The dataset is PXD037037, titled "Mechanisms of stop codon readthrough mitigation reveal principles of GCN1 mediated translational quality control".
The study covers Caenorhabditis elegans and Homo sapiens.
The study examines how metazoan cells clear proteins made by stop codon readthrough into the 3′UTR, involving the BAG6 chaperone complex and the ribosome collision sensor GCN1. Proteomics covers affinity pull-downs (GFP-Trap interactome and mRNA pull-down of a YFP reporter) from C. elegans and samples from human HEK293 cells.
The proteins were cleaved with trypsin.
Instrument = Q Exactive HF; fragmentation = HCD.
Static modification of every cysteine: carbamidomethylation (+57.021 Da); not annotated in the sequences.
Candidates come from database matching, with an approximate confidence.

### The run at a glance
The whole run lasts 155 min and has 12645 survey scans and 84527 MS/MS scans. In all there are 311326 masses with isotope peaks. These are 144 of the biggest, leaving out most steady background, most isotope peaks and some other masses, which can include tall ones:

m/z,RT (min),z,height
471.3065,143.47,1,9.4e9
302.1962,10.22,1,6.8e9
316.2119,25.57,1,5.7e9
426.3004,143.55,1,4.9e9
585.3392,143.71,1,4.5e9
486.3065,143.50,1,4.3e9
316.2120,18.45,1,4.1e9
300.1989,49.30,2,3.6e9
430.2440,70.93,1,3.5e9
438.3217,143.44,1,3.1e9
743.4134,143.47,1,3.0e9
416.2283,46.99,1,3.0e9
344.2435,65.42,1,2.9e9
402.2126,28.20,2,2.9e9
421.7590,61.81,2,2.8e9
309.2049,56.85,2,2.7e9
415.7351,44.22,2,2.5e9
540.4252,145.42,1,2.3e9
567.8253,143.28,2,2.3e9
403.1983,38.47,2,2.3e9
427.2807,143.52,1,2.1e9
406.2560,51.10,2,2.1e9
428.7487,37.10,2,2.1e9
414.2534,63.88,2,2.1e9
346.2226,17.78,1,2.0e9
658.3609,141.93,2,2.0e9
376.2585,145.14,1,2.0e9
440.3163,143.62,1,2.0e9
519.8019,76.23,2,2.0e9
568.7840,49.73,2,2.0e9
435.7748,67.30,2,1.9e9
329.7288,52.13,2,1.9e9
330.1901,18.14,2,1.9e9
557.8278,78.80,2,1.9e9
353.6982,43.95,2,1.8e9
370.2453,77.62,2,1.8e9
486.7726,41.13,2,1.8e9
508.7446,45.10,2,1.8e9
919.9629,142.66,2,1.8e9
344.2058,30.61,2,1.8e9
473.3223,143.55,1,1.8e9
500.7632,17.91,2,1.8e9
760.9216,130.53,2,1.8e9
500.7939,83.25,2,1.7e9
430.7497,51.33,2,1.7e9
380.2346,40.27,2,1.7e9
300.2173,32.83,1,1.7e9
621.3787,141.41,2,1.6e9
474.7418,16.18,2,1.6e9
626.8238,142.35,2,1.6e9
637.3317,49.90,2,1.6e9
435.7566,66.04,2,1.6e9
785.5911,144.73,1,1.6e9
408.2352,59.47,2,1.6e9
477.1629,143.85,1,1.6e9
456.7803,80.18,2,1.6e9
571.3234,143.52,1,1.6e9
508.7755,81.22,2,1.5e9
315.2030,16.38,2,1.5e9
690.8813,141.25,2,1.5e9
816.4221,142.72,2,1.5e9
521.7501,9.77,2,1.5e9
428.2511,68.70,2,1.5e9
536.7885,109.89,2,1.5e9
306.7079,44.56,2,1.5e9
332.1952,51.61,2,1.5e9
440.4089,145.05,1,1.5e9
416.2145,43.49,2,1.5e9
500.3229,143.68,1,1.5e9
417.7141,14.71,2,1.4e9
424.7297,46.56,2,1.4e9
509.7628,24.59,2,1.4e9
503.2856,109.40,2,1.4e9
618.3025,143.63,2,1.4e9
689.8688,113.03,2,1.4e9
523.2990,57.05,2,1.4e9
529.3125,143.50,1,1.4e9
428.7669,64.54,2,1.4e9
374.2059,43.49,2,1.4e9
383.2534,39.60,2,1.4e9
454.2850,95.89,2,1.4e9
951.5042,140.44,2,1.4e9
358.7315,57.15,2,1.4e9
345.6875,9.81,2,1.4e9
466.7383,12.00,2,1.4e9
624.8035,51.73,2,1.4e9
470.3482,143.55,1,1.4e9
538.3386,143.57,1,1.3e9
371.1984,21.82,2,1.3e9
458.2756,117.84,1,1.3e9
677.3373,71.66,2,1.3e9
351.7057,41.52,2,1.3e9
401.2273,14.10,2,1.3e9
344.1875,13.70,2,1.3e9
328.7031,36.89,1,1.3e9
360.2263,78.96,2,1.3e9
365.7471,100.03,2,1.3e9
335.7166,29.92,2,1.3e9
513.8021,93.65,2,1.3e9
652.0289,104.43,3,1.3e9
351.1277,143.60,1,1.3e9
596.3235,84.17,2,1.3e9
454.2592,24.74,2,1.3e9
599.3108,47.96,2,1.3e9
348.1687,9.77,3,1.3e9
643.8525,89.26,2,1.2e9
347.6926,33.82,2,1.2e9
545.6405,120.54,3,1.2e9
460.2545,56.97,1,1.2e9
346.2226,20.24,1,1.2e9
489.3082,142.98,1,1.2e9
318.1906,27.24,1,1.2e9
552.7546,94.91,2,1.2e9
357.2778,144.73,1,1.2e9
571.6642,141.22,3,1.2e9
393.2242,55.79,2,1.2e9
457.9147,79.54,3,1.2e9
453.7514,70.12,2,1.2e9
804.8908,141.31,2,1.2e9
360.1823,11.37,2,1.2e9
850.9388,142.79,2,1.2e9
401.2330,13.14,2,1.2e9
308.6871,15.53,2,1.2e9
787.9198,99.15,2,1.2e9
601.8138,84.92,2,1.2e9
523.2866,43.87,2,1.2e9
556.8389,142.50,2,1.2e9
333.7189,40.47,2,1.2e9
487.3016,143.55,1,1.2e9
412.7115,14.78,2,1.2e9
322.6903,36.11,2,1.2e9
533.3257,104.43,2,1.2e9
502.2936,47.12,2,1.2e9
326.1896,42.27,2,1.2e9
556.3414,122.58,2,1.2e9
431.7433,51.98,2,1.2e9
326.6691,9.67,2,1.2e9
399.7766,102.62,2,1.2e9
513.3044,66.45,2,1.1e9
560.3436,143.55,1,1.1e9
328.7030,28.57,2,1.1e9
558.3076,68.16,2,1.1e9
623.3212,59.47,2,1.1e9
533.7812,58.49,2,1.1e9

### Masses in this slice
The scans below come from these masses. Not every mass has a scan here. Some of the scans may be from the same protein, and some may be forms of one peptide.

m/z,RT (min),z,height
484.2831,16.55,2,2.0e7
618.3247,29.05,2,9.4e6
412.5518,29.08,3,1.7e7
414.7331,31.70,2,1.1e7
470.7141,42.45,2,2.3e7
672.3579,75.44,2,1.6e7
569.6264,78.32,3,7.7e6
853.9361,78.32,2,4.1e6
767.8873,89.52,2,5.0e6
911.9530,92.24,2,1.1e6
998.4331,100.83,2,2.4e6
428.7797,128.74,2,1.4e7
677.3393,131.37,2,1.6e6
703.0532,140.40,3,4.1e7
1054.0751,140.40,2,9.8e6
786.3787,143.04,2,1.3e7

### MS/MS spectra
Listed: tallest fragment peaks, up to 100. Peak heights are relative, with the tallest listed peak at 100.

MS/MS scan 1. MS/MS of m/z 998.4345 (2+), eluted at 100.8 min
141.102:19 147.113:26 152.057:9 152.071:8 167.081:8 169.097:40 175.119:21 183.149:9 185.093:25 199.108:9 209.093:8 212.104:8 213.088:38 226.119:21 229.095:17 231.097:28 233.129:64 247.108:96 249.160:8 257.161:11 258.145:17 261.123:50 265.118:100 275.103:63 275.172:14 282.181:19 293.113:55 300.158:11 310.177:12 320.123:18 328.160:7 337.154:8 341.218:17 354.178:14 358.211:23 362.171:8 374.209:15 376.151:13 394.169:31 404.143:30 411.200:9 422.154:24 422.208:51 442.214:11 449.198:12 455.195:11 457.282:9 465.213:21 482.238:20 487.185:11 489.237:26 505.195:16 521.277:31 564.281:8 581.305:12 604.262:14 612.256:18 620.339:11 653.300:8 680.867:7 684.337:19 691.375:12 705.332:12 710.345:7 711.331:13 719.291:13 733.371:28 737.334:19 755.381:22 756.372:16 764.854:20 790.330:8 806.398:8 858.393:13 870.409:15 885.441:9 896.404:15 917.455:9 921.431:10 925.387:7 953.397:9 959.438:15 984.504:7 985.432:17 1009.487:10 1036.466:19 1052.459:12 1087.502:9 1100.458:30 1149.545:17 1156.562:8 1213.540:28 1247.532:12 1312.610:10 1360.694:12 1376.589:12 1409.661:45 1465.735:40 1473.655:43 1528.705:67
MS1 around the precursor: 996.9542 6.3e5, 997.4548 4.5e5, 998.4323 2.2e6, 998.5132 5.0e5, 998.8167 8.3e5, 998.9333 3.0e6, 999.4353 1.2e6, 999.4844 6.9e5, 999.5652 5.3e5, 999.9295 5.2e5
Explained peaks: 147.113 is y1 +K; 275.172 is y2 +Q; 422.208 is y3 +M(ox); 521.277 is y4 +V; 684.337 is y5 +Y; 755.381 is y6 +A; 870.409 is y7 +D; 985.432 is y8 +D; 1100.458 is y9 +D; 1213.540 is y10 +L; 1473.655 is y12 +PY; 737.334 is y12^2; 293.113 is b2 +EY; 422.154 is b3 +E; 896.404 is b7; 257.161 is y2-H2O; 258.145 is y2-NH3; 358.211 is y3-CH4SO; 620.339 is y5-CH4SO; 691.375 is y6-CH4SO; 921.431 is y8-CH4SO; 1036.466 is y9-CH4SO; 1149.545 is y10-CH4SO; 1312.610 is y11-CH4SO; 1409.661 is y12-CH4SO; 705.332 is y12-CH4SO^2; 925.387 is y15-NH3^2; 275.103 is b2-H2O; 404.143 is b3-H2O; 505.195 is b4-H2O; 265.118 is a2; 362.171 is int. TPY; 374.209 is int. PYL; 489.237 is int. PYLD; 604.262 is int. PYLDD; 719.291 is int. PYLDDD
Interpretation: EYETPYLDDDAYVM(ox)QK (99%)
Source protein: Large ribosomal subunit protein uL29m (mrpl-47, Q2L6V2)

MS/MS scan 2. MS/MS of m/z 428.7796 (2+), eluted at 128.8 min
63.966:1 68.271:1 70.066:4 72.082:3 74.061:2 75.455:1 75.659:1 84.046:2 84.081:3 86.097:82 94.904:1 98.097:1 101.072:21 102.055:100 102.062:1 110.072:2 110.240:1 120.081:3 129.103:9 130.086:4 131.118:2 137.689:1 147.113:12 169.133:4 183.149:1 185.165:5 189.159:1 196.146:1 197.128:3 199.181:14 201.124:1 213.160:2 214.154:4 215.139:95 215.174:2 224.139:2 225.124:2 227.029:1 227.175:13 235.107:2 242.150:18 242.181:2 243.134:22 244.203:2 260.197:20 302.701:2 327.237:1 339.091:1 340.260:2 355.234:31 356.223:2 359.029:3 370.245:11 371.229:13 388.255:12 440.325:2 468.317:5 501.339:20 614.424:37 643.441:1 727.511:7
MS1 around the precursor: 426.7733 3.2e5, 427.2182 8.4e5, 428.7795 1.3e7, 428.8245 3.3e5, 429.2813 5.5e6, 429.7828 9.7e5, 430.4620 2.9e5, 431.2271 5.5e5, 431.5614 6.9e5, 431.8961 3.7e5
Explained peaks: 147.113 is y1 +K; 260.197 is y2 +L; 388.255 is y3 +Q; 501.339 is y4 +L; 614.424 is y5 +I; 727.511 is y6 +L; 243.134 is b2 +EL; 129.103 is y1-H2O; 130.086 is y1-NH3; 370.245 is y3-H2O; 371.229 is y3-NH3; 225.124 is b2-H2O; 102.055 is a1; 215.139 is a2; 199.181 is int. LI-CO; 214.154 is int. LQ-CO; 227.175 is int. LI; 242.150 is int. LQ; 340.260 is int. LIL; 355.234 is int. ILQ; 468.317 is int. LILQ; 84.046 is imm E-H2O; 84.081 is imm K-NH3; 86.097 is imm L/I; 101.072 is imm Q
Interpretation: ELILQLK (25%); ELLIQLK (25%); EIILQLK (25%); EIIIQLK (25%)
Source protein: RUN domain-containing protein 1 (RUNDC1, Q96C34, Homo sapiens) (or a close relative)

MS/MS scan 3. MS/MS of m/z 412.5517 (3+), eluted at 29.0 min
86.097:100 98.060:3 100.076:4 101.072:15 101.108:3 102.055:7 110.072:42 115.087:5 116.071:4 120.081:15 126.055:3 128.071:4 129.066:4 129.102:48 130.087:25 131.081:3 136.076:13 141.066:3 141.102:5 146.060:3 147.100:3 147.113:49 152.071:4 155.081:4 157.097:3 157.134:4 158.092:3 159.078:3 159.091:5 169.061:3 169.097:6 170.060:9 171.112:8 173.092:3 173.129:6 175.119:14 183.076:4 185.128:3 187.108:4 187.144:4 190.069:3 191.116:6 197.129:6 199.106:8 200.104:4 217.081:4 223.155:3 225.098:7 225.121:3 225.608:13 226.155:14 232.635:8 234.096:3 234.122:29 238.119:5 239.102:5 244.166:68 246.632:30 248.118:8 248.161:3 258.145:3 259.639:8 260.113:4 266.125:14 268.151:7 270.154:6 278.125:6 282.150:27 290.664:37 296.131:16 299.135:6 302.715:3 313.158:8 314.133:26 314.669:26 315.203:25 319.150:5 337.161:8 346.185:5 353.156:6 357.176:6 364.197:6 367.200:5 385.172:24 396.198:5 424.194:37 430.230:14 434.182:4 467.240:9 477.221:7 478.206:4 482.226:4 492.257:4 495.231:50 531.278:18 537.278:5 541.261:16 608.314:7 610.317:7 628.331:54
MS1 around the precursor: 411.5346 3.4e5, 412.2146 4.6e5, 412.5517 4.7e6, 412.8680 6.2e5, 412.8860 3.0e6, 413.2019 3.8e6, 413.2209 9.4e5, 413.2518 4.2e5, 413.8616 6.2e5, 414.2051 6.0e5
Explained peaks: 147.113 is y1 +K; 244.166 is y2 +P; 315.203 is y3 +A; 430.230 is y4 +D; 531.278 is y5 +T; 628.331 is y6 +P; 314.669 is y6^2; 159.078 is b2 +AS; 424.194 is b4 +HQ; 495.231 is b5 +A; 248.118 is b5^2; 608.314 is b6 +L; 129.102 is y1-H2O; 130.087 is y1-NH3; 226.155 is y2-H2O; 610.317 is y6-H2O; 141.066 is b2-H2O; 278.125 is b3-H2O; 477.221 is b5-H2O; 478.206 is b5-NH3; 131.081 is a2; 396.198 is a4; 467.240 is a5; 141.102 is int. AP-CO; 157.134 is int. AL-CO; 169.097 is int. AP; 185.128 is int. AL; 200.104 is int. QA; 217.081 is int. TD; 225.098 is int. SH; 266.125 is int. HQ; 314.133 is int. PTD; 337.161 is int. HQA; 353.156 is int. SHQ; 385.172 is int. PTDA; 482.226 is int. PTDAP; 86.097 is imm L/I; 101.072 is imm Q; 101.108 is imm K; 110.072 is imm H
Interpretation: ASHQALPTDAPK (99%)
Source protein: UDP-galactose transporter (nstp-5, O02345)

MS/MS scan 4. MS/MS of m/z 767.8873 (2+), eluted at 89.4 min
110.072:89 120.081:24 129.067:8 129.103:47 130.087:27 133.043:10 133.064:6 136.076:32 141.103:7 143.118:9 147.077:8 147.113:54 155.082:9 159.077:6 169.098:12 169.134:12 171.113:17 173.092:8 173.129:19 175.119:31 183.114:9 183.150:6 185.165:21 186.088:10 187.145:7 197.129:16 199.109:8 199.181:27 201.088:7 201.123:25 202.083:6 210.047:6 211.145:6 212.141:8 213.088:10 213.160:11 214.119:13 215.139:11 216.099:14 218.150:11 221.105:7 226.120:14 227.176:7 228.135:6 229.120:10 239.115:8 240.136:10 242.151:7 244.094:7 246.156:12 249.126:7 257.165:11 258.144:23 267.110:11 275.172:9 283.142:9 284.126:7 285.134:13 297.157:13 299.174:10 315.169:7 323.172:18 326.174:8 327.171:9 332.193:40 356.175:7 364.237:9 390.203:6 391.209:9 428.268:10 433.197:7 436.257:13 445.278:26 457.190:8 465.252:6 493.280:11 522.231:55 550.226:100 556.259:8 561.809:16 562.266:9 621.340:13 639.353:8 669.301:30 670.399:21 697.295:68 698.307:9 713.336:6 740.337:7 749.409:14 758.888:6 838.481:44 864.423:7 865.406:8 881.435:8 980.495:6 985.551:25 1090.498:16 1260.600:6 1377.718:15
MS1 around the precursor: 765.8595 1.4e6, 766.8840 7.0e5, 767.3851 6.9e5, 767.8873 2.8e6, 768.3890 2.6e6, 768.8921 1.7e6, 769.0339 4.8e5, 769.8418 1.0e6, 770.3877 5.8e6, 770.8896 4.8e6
Explained peaks: 147.113 is y1 +K; 275.172 is y2 +Q; 332.193 is y3 +G; 445.278 is y4 +L; 670.399 is y6 +PQ; 838.481 is y8 +AP; 985.551 is y9 +F; 493.280 is y9^2; 561.809 is y10^2 +H; 284.126 is b3 +(pyro)-QAT; 550.226 is b5 +EH; 697.295 is b6 +F; 433.197 is b8^2 +AP; 1090.498 is b10 +PQ; 1260.600 is b12 +LG; 129.103 is y1-H2O; 130.087 is y1-NH3; 258.144 is y2-NH3; 315.169 is y3-NH3; 155.082 is a2; 522.231 is a5; 669.301 is a6; 758.888 is prec-H2O^2; 141.103 is int. AP-CO; 143.118 is int. LG-CO; 169.098 is int. AP; 171.113 is int. LG; 173.092 is int. AT; 186.088 is int. GQ; 226.120 is int. PQ; 239.115 is int. EH-CO; 242.151 is int. QL; 267.110 is int. EH; 285.134 is int. HF; 299.174 is int. QLG; 323.172 is int. PPQ; 356.175 is int. HFA; 436.257 is int. PPQL; 621.340 is int. PPQLGQ; 110.072 is imm H; 120.081 is imm F
Interpretation: (pyro)-QATEHFAPPQLGQK (98%)
Source protein: Large ribosomal subunit protein uL29m (mrpl-47, Q2L6V2)

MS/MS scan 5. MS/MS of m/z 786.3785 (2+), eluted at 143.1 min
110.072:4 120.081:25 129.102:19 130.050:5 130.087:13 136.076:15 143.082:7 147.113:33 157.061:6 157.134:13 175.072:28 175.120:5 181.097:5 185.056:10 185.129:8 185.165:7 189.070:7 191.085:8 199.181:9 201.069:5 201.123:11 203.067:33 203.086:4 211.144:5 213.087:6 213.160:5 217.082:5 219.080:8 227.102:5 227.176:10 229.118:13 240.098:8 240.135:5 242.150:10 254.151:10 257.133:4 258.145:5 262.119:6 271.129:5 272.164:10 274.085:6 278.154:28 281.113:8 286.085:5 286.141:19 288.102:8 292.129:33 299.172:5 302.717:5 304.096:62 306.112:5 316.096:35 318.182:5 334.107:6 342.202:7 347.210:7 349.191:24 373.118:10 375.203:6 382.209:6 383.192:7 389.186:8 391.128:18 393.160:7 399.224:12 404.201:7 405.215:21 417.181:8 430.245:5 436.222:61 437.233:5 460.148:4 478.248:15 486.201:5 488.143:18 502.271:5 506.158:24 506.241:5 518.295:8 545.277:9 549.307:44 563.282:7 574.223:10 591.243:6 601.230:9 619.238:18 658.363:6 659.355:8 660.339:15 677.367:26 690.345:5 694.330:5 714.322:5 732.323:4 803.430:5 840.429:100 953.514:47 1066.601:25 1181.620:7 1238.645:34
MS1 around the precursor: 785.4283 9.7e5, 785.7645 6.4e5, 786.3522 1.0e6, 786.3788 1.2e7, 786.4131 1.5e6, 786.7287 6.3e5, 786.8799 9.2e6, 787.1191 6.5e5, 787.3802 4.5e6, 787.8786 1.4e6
Explained peaks: 147.113 is y1 +K; 278.154 is y2 +M; 349.191 is y3 +A; 436.222 is y4 +S; 549.307 is y5 +L; 677.367 is y6 +Q; 840.429 is y7 +Y; 953.514 is y8 +I; 1066.601 is y9 +L; 1181.620 is y10 +D; 1238.645 is y11 +G; 203.067 is b2 +DS; 334.107 is b3 +M; 391.128 is b4 +G; 506.158 is b5 +D; 619.238 is b6 +L; 732.323 is b7 +I; 129.102 is y1-H2O; 130.087 is y1-NH3; 659.355 is y6-H2O; 660.339 is y6-NH3; 185.056 is b2-H2O; 316.096 is b3-H2O; 373.118 is b4-H2O; 488.143 is b5-H2O; 601.230 is b6-H2O; 175.072 is a2; 306.112 is a3; 591.243 is a6; 189.070 is int. MG; 191.085 is int. SM-CO; 199.181 is int. LI-CO; 201.069 is int. SM-H2O; 201.123 is int. LS; 203.086 is int. AM; 219.080 is int. SM; 227.176 is int. LI; 229.118 is int. DL; 242.150 is int. QL; 286.141 is int. GDL; 292.129 is int. YQ; 304.096 is int. MGD; 342.202 is int. DLI; 399.224 is int. GDLI; 405.215 is int. IYQ; 417.181 is int. MGDL; 518.295 is int. LIYQ; 136.076 is imm Y
Interpretation: DSMGDLIYQLSAMK (99%)
Source protein: V-type proton ATPase catalytic subunit A (vha-13, Q9XW92)

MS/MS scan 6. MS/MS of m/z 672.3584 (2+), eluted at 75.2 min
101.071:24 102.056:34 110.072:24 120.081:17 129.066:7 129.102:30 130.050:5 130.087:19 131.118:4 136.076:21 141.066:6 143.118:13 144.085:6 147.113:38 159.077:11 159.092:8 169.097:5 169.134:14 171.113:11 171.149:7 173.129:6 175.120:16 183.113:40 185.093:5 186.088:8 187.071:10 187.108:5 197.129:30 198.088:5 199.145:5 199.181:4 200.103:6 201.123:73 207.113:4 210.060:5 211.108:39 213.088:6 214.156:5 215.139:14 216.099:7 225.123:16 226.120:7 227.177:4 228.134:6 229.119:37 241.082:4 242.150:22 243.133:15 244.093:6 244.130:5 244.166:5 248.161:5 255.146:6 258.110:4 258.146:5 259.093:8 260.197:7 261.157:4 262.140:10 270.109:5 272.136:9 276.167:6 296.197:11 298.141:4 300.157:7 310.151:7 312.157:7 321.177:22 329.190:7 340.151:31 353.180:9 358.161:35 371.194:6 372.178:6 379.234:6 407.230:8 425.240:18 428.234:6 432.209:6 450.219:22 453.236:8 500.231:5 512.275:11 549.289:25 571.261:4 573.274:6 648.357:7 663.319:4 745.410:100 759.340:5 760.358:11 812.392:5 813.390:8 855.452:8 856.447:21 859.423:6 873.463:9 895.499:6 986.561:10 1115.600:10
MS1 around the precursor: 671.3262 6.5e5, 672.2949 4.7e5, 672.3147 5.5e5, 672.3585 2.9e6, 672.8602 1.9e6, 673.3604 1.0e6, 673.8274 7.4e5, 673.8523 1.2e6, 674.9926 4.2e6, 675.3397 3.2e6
Explained peaks: 147.113 is y1 +K; 321.177 is y3 +SS; 450.219 is y4 +E; 549.289 is y5 +V; 648.357 is y6 +V; 745.410 is y7 +P; 873.463 is y8 +Q; 986.561 is y9 +L; 1115.600 is y10 +E; 229.119 is b2 +EV; 358.161 is b3 +E; 129.102 is y1-H2O; 130.087 is y1-NH3; 432.209 is y4-H2O; 855.452 is y8-H2O; 856.447 is y8-NH3; 428.234 is y8-H2O^2; 211.108 is b2-H2O; 340.151 is b3-H2O; 453.236 is b4-H2O; 102.056 is a1; 201.123 is a2; 169.134 is int. PV-CO; 171.149 is int. VV-CO; 197.129 is int. PV; 199.145 is int. VV; 214.156 is int. LQ-CO; 215.139 is int. EL-CO; 225.123 is int. EL-H2O; 226.120 is int. QP; 242.150 is int. LQ; 243.133 is int. EL; 296.197 is int. PVV; 353.180 is int. ELQ-H2O; 371.194 is int. ELQ; 425.240 is int. PVVE; 512.275 is int. PVVES; 101.071 is imm Q
Interpretation: EVELQPVVESSK (99%)
Source protein: UDP-galactose transporter (nstp-5, O02345)

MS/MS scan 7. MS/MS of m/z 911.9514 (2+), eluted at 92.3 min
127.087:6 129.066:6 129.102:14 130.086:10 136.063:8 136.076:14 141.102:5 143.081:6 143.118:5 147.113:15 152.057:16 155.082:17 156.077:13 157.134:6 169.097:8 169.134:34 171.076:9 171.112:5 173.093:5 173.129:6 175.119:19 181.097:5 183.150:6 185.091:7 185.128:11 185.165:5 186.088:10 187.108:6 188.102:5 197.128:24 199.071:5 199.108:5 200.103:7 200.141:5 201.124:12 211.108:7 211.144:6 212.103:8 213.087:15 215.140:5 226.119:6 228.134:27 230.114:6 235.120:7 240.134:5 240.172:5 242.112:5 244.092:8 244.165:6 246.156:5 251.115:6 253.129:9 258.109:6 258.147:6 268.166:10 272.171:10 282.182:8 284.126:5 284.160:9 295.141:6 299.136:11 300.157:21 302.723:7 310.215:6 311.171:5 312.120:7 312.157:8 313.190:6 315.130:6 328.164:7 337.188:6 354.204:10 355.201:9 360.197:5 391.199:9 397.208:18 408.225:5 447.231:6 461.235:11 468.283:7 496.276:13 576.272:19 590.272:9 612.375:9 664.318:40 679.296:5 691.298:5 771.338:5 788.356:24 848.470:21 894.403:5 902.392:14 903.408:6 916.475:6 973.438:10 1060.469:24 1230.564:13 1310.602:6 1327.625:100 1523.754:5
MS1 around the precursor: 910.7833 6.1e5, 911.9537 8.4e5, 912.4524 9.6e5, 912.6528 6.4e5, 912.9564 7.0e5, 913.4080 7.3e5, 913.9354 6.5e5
Explained peaks: 175.119 is y1 +R; 246.156 is y2 +A; 360.197 is y3 +N; 447.231 is y4 +S; 576.272 is y5 +E; 691.298 is y6 +D; 788.356 is y7 +P; 902.392 is y8 +N; 973.438 is y9 +A; 1060.469 is y10 +S; 1230.564 is y12 +GI; 1327.625 is y13 +P; 664.318 is y13^2; 1523.754 is y15 +PV; 185.128 is b2 +LA; 300.157 is b3 +D; 397.208 is b4 +P; 496.276 is b5 +V; 771.338 is y7-NH3; 1310.602 is y13-NH3; 157.134 is a2; 468.283 is a5; 240.134 is int. GIS-H2O; 258.147 is int. GIS; 268.166 is int. PGI; 284.126 is int. ADP; 312.157 is int. DPV
Interpretation: LADPVPGISANPDESNAR (99%)
Source protein: Ubiquitin-conjugating enzyme E2 13 (ubc-13, Q95XX0)

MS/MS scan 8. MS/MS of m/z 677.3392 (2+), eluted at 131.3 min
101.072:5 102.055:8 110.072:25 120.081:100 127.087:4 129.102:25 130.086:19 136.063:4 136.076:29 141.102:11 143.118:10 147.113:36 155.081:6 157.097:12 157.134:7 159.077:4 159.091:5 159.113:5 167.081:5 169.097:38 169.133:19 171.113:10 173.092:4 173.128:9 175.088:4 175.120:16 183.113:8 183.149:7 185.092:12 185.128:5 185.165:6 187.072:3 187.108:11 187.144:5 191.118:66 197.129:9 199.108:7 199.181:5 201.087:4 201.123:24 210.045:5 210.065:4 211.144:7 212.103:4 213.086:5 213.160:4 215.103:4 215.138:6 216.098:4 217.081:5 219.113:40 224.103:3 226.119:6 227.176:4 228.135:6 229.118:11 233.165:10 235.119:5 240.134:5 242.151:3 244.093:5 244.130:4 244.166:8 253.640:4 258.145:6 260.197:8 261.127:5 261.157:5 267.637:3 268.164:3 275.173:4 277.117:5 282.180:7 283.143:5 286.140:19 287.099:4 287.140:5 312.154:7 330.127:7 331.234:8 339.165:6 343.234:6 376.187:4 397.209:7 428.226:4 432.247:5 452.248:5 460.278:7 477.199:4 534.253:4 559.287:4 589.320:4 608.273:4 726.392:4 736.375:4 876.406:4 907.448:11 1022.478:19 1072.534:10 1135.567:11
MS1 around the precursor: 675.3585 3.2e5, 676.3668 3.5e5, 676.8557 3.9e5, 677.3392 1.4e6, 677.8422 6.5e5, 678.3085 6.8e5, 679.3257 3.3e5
Explained peaks: 147.113 is y1 +K; 260.197 is y2 +L; 331.234 is y3 +A; 460.278 is y4 +E; 589.320 is y5 +E; 907.448 is y8 +GNF; 1022.478 is y9 +D; 1135.567 is y10 +L; 219.113 is b2 +AF; 129.102 is y1-H2O; 130.086 is y1-NH3; 191.118 is a2; 286.140 is int. LDG; 287.099 is int. DGN; 330.127 is int. EEA; 376.187 is int. FLD; 477.199 is int. FEEA; 102.055 is imm E; 120.081 is imm F
Interpretation: AFLDGNFEEALK (99%)
Source protein: PRotein arginine MethylTransferase (prmt-9, O02325)

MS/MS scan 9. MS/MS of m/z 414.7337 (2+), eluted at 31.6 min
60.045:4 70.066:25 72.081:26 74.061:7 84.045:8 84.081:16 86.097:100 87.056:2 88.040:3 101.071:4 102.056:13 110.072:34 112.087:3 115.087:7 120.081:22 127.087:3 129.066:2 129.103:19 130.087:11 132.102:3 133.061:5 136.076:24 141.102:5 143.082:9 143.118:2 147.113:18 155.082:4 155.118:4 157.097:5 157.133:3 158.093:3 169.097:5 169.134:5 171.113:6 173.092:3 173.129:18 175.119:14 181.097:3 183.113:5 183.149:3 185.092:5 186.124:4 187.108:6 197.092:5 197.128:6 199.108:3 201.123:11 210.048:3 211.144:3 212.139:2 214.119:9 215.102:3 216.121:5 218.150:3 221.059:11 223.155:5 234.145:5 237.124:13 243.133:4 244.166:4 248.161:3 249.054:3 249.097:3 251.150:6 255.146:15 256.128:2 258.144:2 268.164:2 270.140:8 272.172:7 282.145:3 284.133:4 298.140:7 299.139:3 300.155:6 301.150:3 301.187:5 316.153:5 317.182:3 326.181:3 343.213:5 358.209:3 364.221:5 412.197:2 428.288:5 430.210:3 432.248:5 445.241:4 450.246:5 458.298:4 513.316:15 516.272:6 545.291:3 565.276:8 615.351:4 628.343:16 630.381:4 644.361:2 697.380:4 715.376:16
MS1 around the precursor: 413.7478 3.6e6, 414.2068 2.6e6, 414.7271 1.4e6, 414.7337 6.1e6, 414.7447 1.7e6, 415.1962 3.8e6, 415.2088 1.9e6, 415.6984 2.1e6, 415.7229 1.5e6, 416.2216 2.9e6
Explained peaks: 175.119 is y1 +R; 272.172 is y2 +P; 343.213 is y3 +A; 513.316 is y5 +VA; 628.343 is y6 +D; 715.376 is y7 +S; 201.123 is b2 +LS; 316.153 is b3 +D; 158.093 is y1-NH3; 255.146 is y2-NH3; 326.181 is y3-NH3; 183.113 is b2-H2O; 298.140 is b3-H2O; 173.129 is a2; 60.045 is imm S; 70.066 is imm P; 72.081 is imm V; 86.097 is imm L/I; 88.040 is imm D; 112.087 is imm R-NH3
Interpretation: LSDVAAPR (80%)
Source protein: Small ribosomal subunit protein uS10 domain-containing protein (mrpl-48, O44159), if the peptide is right

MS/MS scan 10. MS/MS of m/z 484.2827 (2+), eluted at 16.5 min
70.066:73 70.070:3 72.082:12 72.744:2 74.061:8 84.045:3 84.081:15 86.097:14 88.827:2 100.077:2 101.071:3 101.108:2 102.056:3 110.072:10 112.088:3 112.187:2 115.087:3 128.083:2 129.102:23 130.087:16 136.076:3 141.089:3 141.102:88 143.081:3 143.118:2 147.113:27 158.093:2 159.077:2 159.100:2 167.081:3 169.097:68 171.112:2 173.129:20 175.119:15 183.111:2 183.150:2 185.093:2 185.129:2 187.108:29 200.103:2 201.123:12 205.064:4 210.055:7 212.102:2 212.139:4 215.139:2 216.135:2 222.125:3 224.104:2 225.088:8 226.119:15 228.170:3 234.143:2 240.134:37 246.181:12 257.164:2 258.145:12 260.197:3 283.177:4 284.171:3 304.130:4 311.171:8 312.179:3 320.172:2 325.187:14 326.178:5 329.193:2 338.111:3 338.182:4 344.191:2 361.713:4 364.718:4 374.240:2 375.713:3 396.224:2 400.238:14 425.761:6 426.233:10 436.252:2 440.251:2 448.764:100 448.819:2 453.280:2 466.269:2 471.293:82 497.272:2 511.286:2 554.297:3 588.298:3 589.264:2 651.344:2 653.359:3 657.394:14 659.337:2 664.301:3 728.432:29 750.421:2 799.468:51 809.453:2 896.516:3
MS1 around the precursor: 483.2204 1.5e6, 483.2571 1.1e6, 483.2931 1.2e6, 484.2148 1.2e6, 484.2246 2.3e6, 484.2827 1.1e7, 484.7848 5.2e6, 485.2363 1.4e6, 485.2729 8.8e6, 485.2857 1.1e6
Explained peaks: 147.113 is y1 +K; 234.143 is y2 +S; 657.394 is y6; 728.432 is y7 +A; 364.718 is y7^2; 799.468 is y8 +A; 400.238 is y8^2; 896.516 is y9 +P; 448.764 is y9^2; 169.097 is b2 +AP; 240.134 is b3 +A; 311.171 is b4 +A; 129.102 is y1-H2O; 130.087 is y1-NH3; 216.135 is y2-H2O; 440.251 is y9-NH3^2; 222.125 is b3-H2O; 141.102 is a2; 212.139 is a3; 283.177 is a4; 115.087 is int. AA-CO; 143.081 is int. AA; 167.081 is int. PS-H2O; 185.093 is int. PS; 511.286 is int. PKTPS; 70.066 is imm P; 74.061 is imm T; 84.081 is imm K-NH3; 101.108 is imm K
Interpretation: APAAPKTPSK (80%)
Source protein: Neurexin-2 (NRXN2, Q9P2S2, Homo sapiens), if the peptide is right

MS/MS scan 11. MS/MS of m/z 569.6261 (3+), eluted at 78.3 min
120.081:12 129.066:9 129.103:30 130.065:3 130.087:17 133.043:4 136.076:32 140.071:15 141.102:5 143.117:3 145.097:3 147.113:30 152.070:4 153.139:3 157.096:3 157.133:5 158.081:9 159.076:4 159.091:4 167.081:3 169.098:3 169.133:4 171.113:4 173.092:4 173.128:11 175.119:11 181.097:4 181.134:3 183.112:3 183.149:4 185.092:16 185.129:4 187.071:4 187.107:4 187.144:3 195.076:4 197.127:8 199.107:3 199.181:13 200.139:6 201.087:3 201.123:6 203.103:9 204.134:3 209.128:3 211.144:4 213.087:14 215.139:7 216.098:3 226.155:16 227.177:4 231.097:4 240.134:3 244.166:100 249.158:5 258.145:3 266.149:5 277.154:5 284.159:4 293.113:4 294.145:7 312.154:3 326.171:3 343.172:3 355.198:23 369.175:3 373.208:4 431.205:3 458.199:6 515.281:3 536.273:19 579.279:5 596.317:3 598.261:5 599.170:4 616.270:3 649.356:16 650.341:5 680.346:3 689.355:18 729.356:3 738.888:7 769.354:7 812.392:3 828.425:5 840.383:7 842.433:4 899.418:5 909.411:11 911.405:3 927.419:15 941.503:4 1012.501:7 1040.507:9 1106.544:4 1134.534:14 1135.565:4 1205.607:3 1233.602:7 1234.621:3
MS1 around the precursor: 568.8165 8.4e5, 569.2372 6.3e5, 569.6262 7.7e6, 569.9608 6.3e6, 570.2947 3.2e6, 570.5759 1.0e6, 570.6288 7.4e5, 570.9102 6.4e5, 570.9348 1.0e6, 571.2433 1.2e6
Explained peaks: 147.113 is y1 +K; 244.166 is y2 +P; 373.208 is y3 +E; 187.107 is y3^2; 536.273 is y4 +Y; 649.356 is y5 +L; 596.317 is y10^2; 689.355 is y12^2 +GE; 738.888 is y13^2 +V; 231.097 is b2 +ET; 129.103 is y1-H2O; 130.087 is y1-NH3; 226.155 is y2-H2O; 355.198 is y3-H2O; 680.346 is y12-H2O^2; 213.087 is b2-H2O; 312.154 is b3-H2O; 369.175 is b4-H2O; 769.354 is b7-H2O; 840.383 is b8-H2O; 927.419 is b9-H2O; 1040.507 is b10-H2O; 203.103 is a2; 157.096 is int. VG; 159.076 is int. AS; 173.128 is int. TV-CO; 183.112 is int. TV-H2O; 187.071 is int. GE; 199.181 is int. LL-CO; 201.123 is int. TV; 227.177 is int. LL; 240.134 is int. TVG-H2O; 249.158 is int. LY-CO; 258.145 is int. TVG; 277.154 is int. LY; 293.113 is int. YE; 343.172 is int. GER; 458.199 is int. GERD; 136.076 is imm Y
Interpretation: ETVGERDASLLYEPK (99%)
Source protein: Small ribosomal subunit protein uS10 domain-containing protein (mrpl-48, O44159)

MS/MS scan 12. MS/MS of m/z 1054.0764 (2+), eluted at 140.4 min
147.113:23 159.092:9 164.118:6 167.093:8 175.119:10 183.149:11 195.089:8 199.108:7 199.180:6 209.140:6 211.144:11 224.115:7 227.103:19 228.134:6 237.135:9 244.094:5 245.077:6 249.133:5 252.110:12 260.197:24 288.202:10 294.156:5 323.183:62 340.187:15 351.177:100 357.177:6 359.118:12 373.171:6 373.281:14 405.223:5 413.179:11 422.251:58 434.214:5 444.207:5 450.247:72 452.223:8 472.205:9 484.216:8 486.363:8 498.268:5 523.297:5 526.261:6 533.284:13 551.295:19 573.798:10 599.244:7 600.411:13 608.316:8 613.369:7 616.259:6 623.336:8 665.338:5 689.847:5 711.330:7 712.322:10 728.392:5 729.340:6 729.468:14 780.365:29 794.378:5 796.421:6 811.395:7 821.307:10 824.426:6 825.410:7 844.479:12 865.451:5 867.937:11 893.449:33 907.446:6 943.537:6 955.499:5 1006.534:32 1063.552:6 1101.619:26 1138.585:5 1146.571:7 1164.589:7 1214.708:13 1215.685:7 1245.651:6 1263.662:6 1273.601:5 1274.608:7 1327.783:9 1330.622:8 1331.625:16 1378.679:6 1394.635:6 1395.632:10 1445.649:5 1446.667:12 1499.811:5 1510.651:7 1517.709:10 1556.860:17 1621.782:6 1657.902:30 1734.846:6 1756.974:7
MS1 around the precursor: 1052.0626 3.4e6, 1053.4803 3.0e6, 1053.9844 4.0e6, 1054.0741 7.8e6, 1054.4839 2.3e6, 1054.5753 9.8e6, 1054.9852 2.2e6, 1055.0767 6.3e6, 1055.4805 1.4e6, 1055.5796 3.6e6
Explained peaks: 147.113 is y1 +K; 260.197 is y2 +I; 373.281 is y3 +L; 486.363 is y4 +L; 600.411 is y5 +N; 844.479 is y7 +DE; 943.537 is y8 +V; 1101.619 is y10 +GT; 1214.708 is y11 +I; 1327.783 is y12 +I; 1556.860 is y15 +GGD; 1657.902 is y16 +T; 1756.974 is y17 +V; 351.177 is b4; 450.247 is b5 +V; 551.295 is b6 +T; 608.316 is b7 +G; 665.338 is b8 +G; 780.365 is b9 +D; 893.449 is b10 +I; 1006.534 is b11 +I; 1063.552 is b12 +G; 1164.589 is b13 +T; 1263.662 is b14 +V; 689.847 is b15^2 +D; 1621.782 is b17 +EN; 811.395 is b17^2; 867.937 is b18^2 +L; 533.284 is b6-H2O; 573.798 is b13-H2O^2; 1245.651 is b14-H2O; 623.336 is b14-H2O^2; 323.183 is a4; 422.251 is a5; 523.297 is a6; 865.451 is a10; 167.093 is int. GH-CO; 195.089 is int. GH; 209.140 is int. HV-CO; 228.134 is int. NL; 237.135 is int. HV; 244.094 is int. EN; 245.077 is int. DE; 252.110 is int. GGH; 294.156 is int. GHV; 357.177 is int. ENL; 359.118 is int. DEN; 373.171 is int. GTVD; 472.205 is int. DENL
Interpretation: VGGHVTGGDIIGTVDENLLIK (99%)
Source protein: V-type proton ATPase catalytic subunit A (vha-13, Q9XW92)

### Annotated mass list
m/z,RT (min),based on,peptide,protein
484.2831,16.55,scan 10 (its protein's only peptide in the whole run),APAAPKTPSK (uncertain),"NRXN2, if the peptide is right (rests on one peptide)"
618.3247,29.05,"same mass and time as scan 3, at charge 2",ASHQALPTDAPK,nstp-5
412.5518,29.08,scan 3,ASHQALPTDAPK,nstp-5
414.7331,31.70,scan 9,LSDVAAPR (uncertain),"mrpl-48, if the peptide is right"
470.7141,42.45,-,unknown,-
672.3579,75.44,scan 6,EVELQPVVESSK,nstp-5
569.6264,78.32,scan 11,ETVGERDASLLYEPK,mrpl-48
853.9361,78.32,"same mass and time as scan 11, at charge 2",ETVGERDASLLYEPK,mrpl-48
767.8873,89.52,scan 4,(pyro)-QATEHFAPPQLGQK,mrpl-47
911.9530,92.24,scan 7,LADPVPGISANPDESNAR,ubc-13
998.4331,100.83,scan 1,EYETPYLDDDAYVM(ox)QK,mrpl-47
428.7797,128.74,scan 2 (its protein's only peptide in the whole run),ELILQLK (I or L uncertain),RUNDC1 (or a close relative) (rests on one peptide)
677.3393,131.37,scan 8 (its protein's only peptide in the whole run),AFLDGNFEEALK,prmt-9 (rests on one peptide)
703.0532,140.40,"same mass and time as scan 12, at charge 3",VGGHVTGGDIIGTVDENLLIK,vha-13
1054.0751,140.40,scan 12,VGGHVTGGDIIGTVDENLLIK,vha-13
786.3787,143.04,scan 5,DSMGDLIYQLSAMK,vha-13

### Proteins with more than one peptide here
- Scans 1 and 4: 2 peptides of Large ribosomal subunit protein uL29m (mrpl-47, Q2L6V2). These scans cover residues 165-194 of its 234 residues.
- Scans 3 and 6: 2 peptides of UDP-galactose transporter (nstp-5, O02345). These scans cover residues 366-389 of its 390 residues.
- Scans 5 and 12: 2 peptides of V-type proton ATPase catalytic subunit A (vha-13, Q9XW92). These scans cover residues 132-152 and 561-574 of its 606 residues.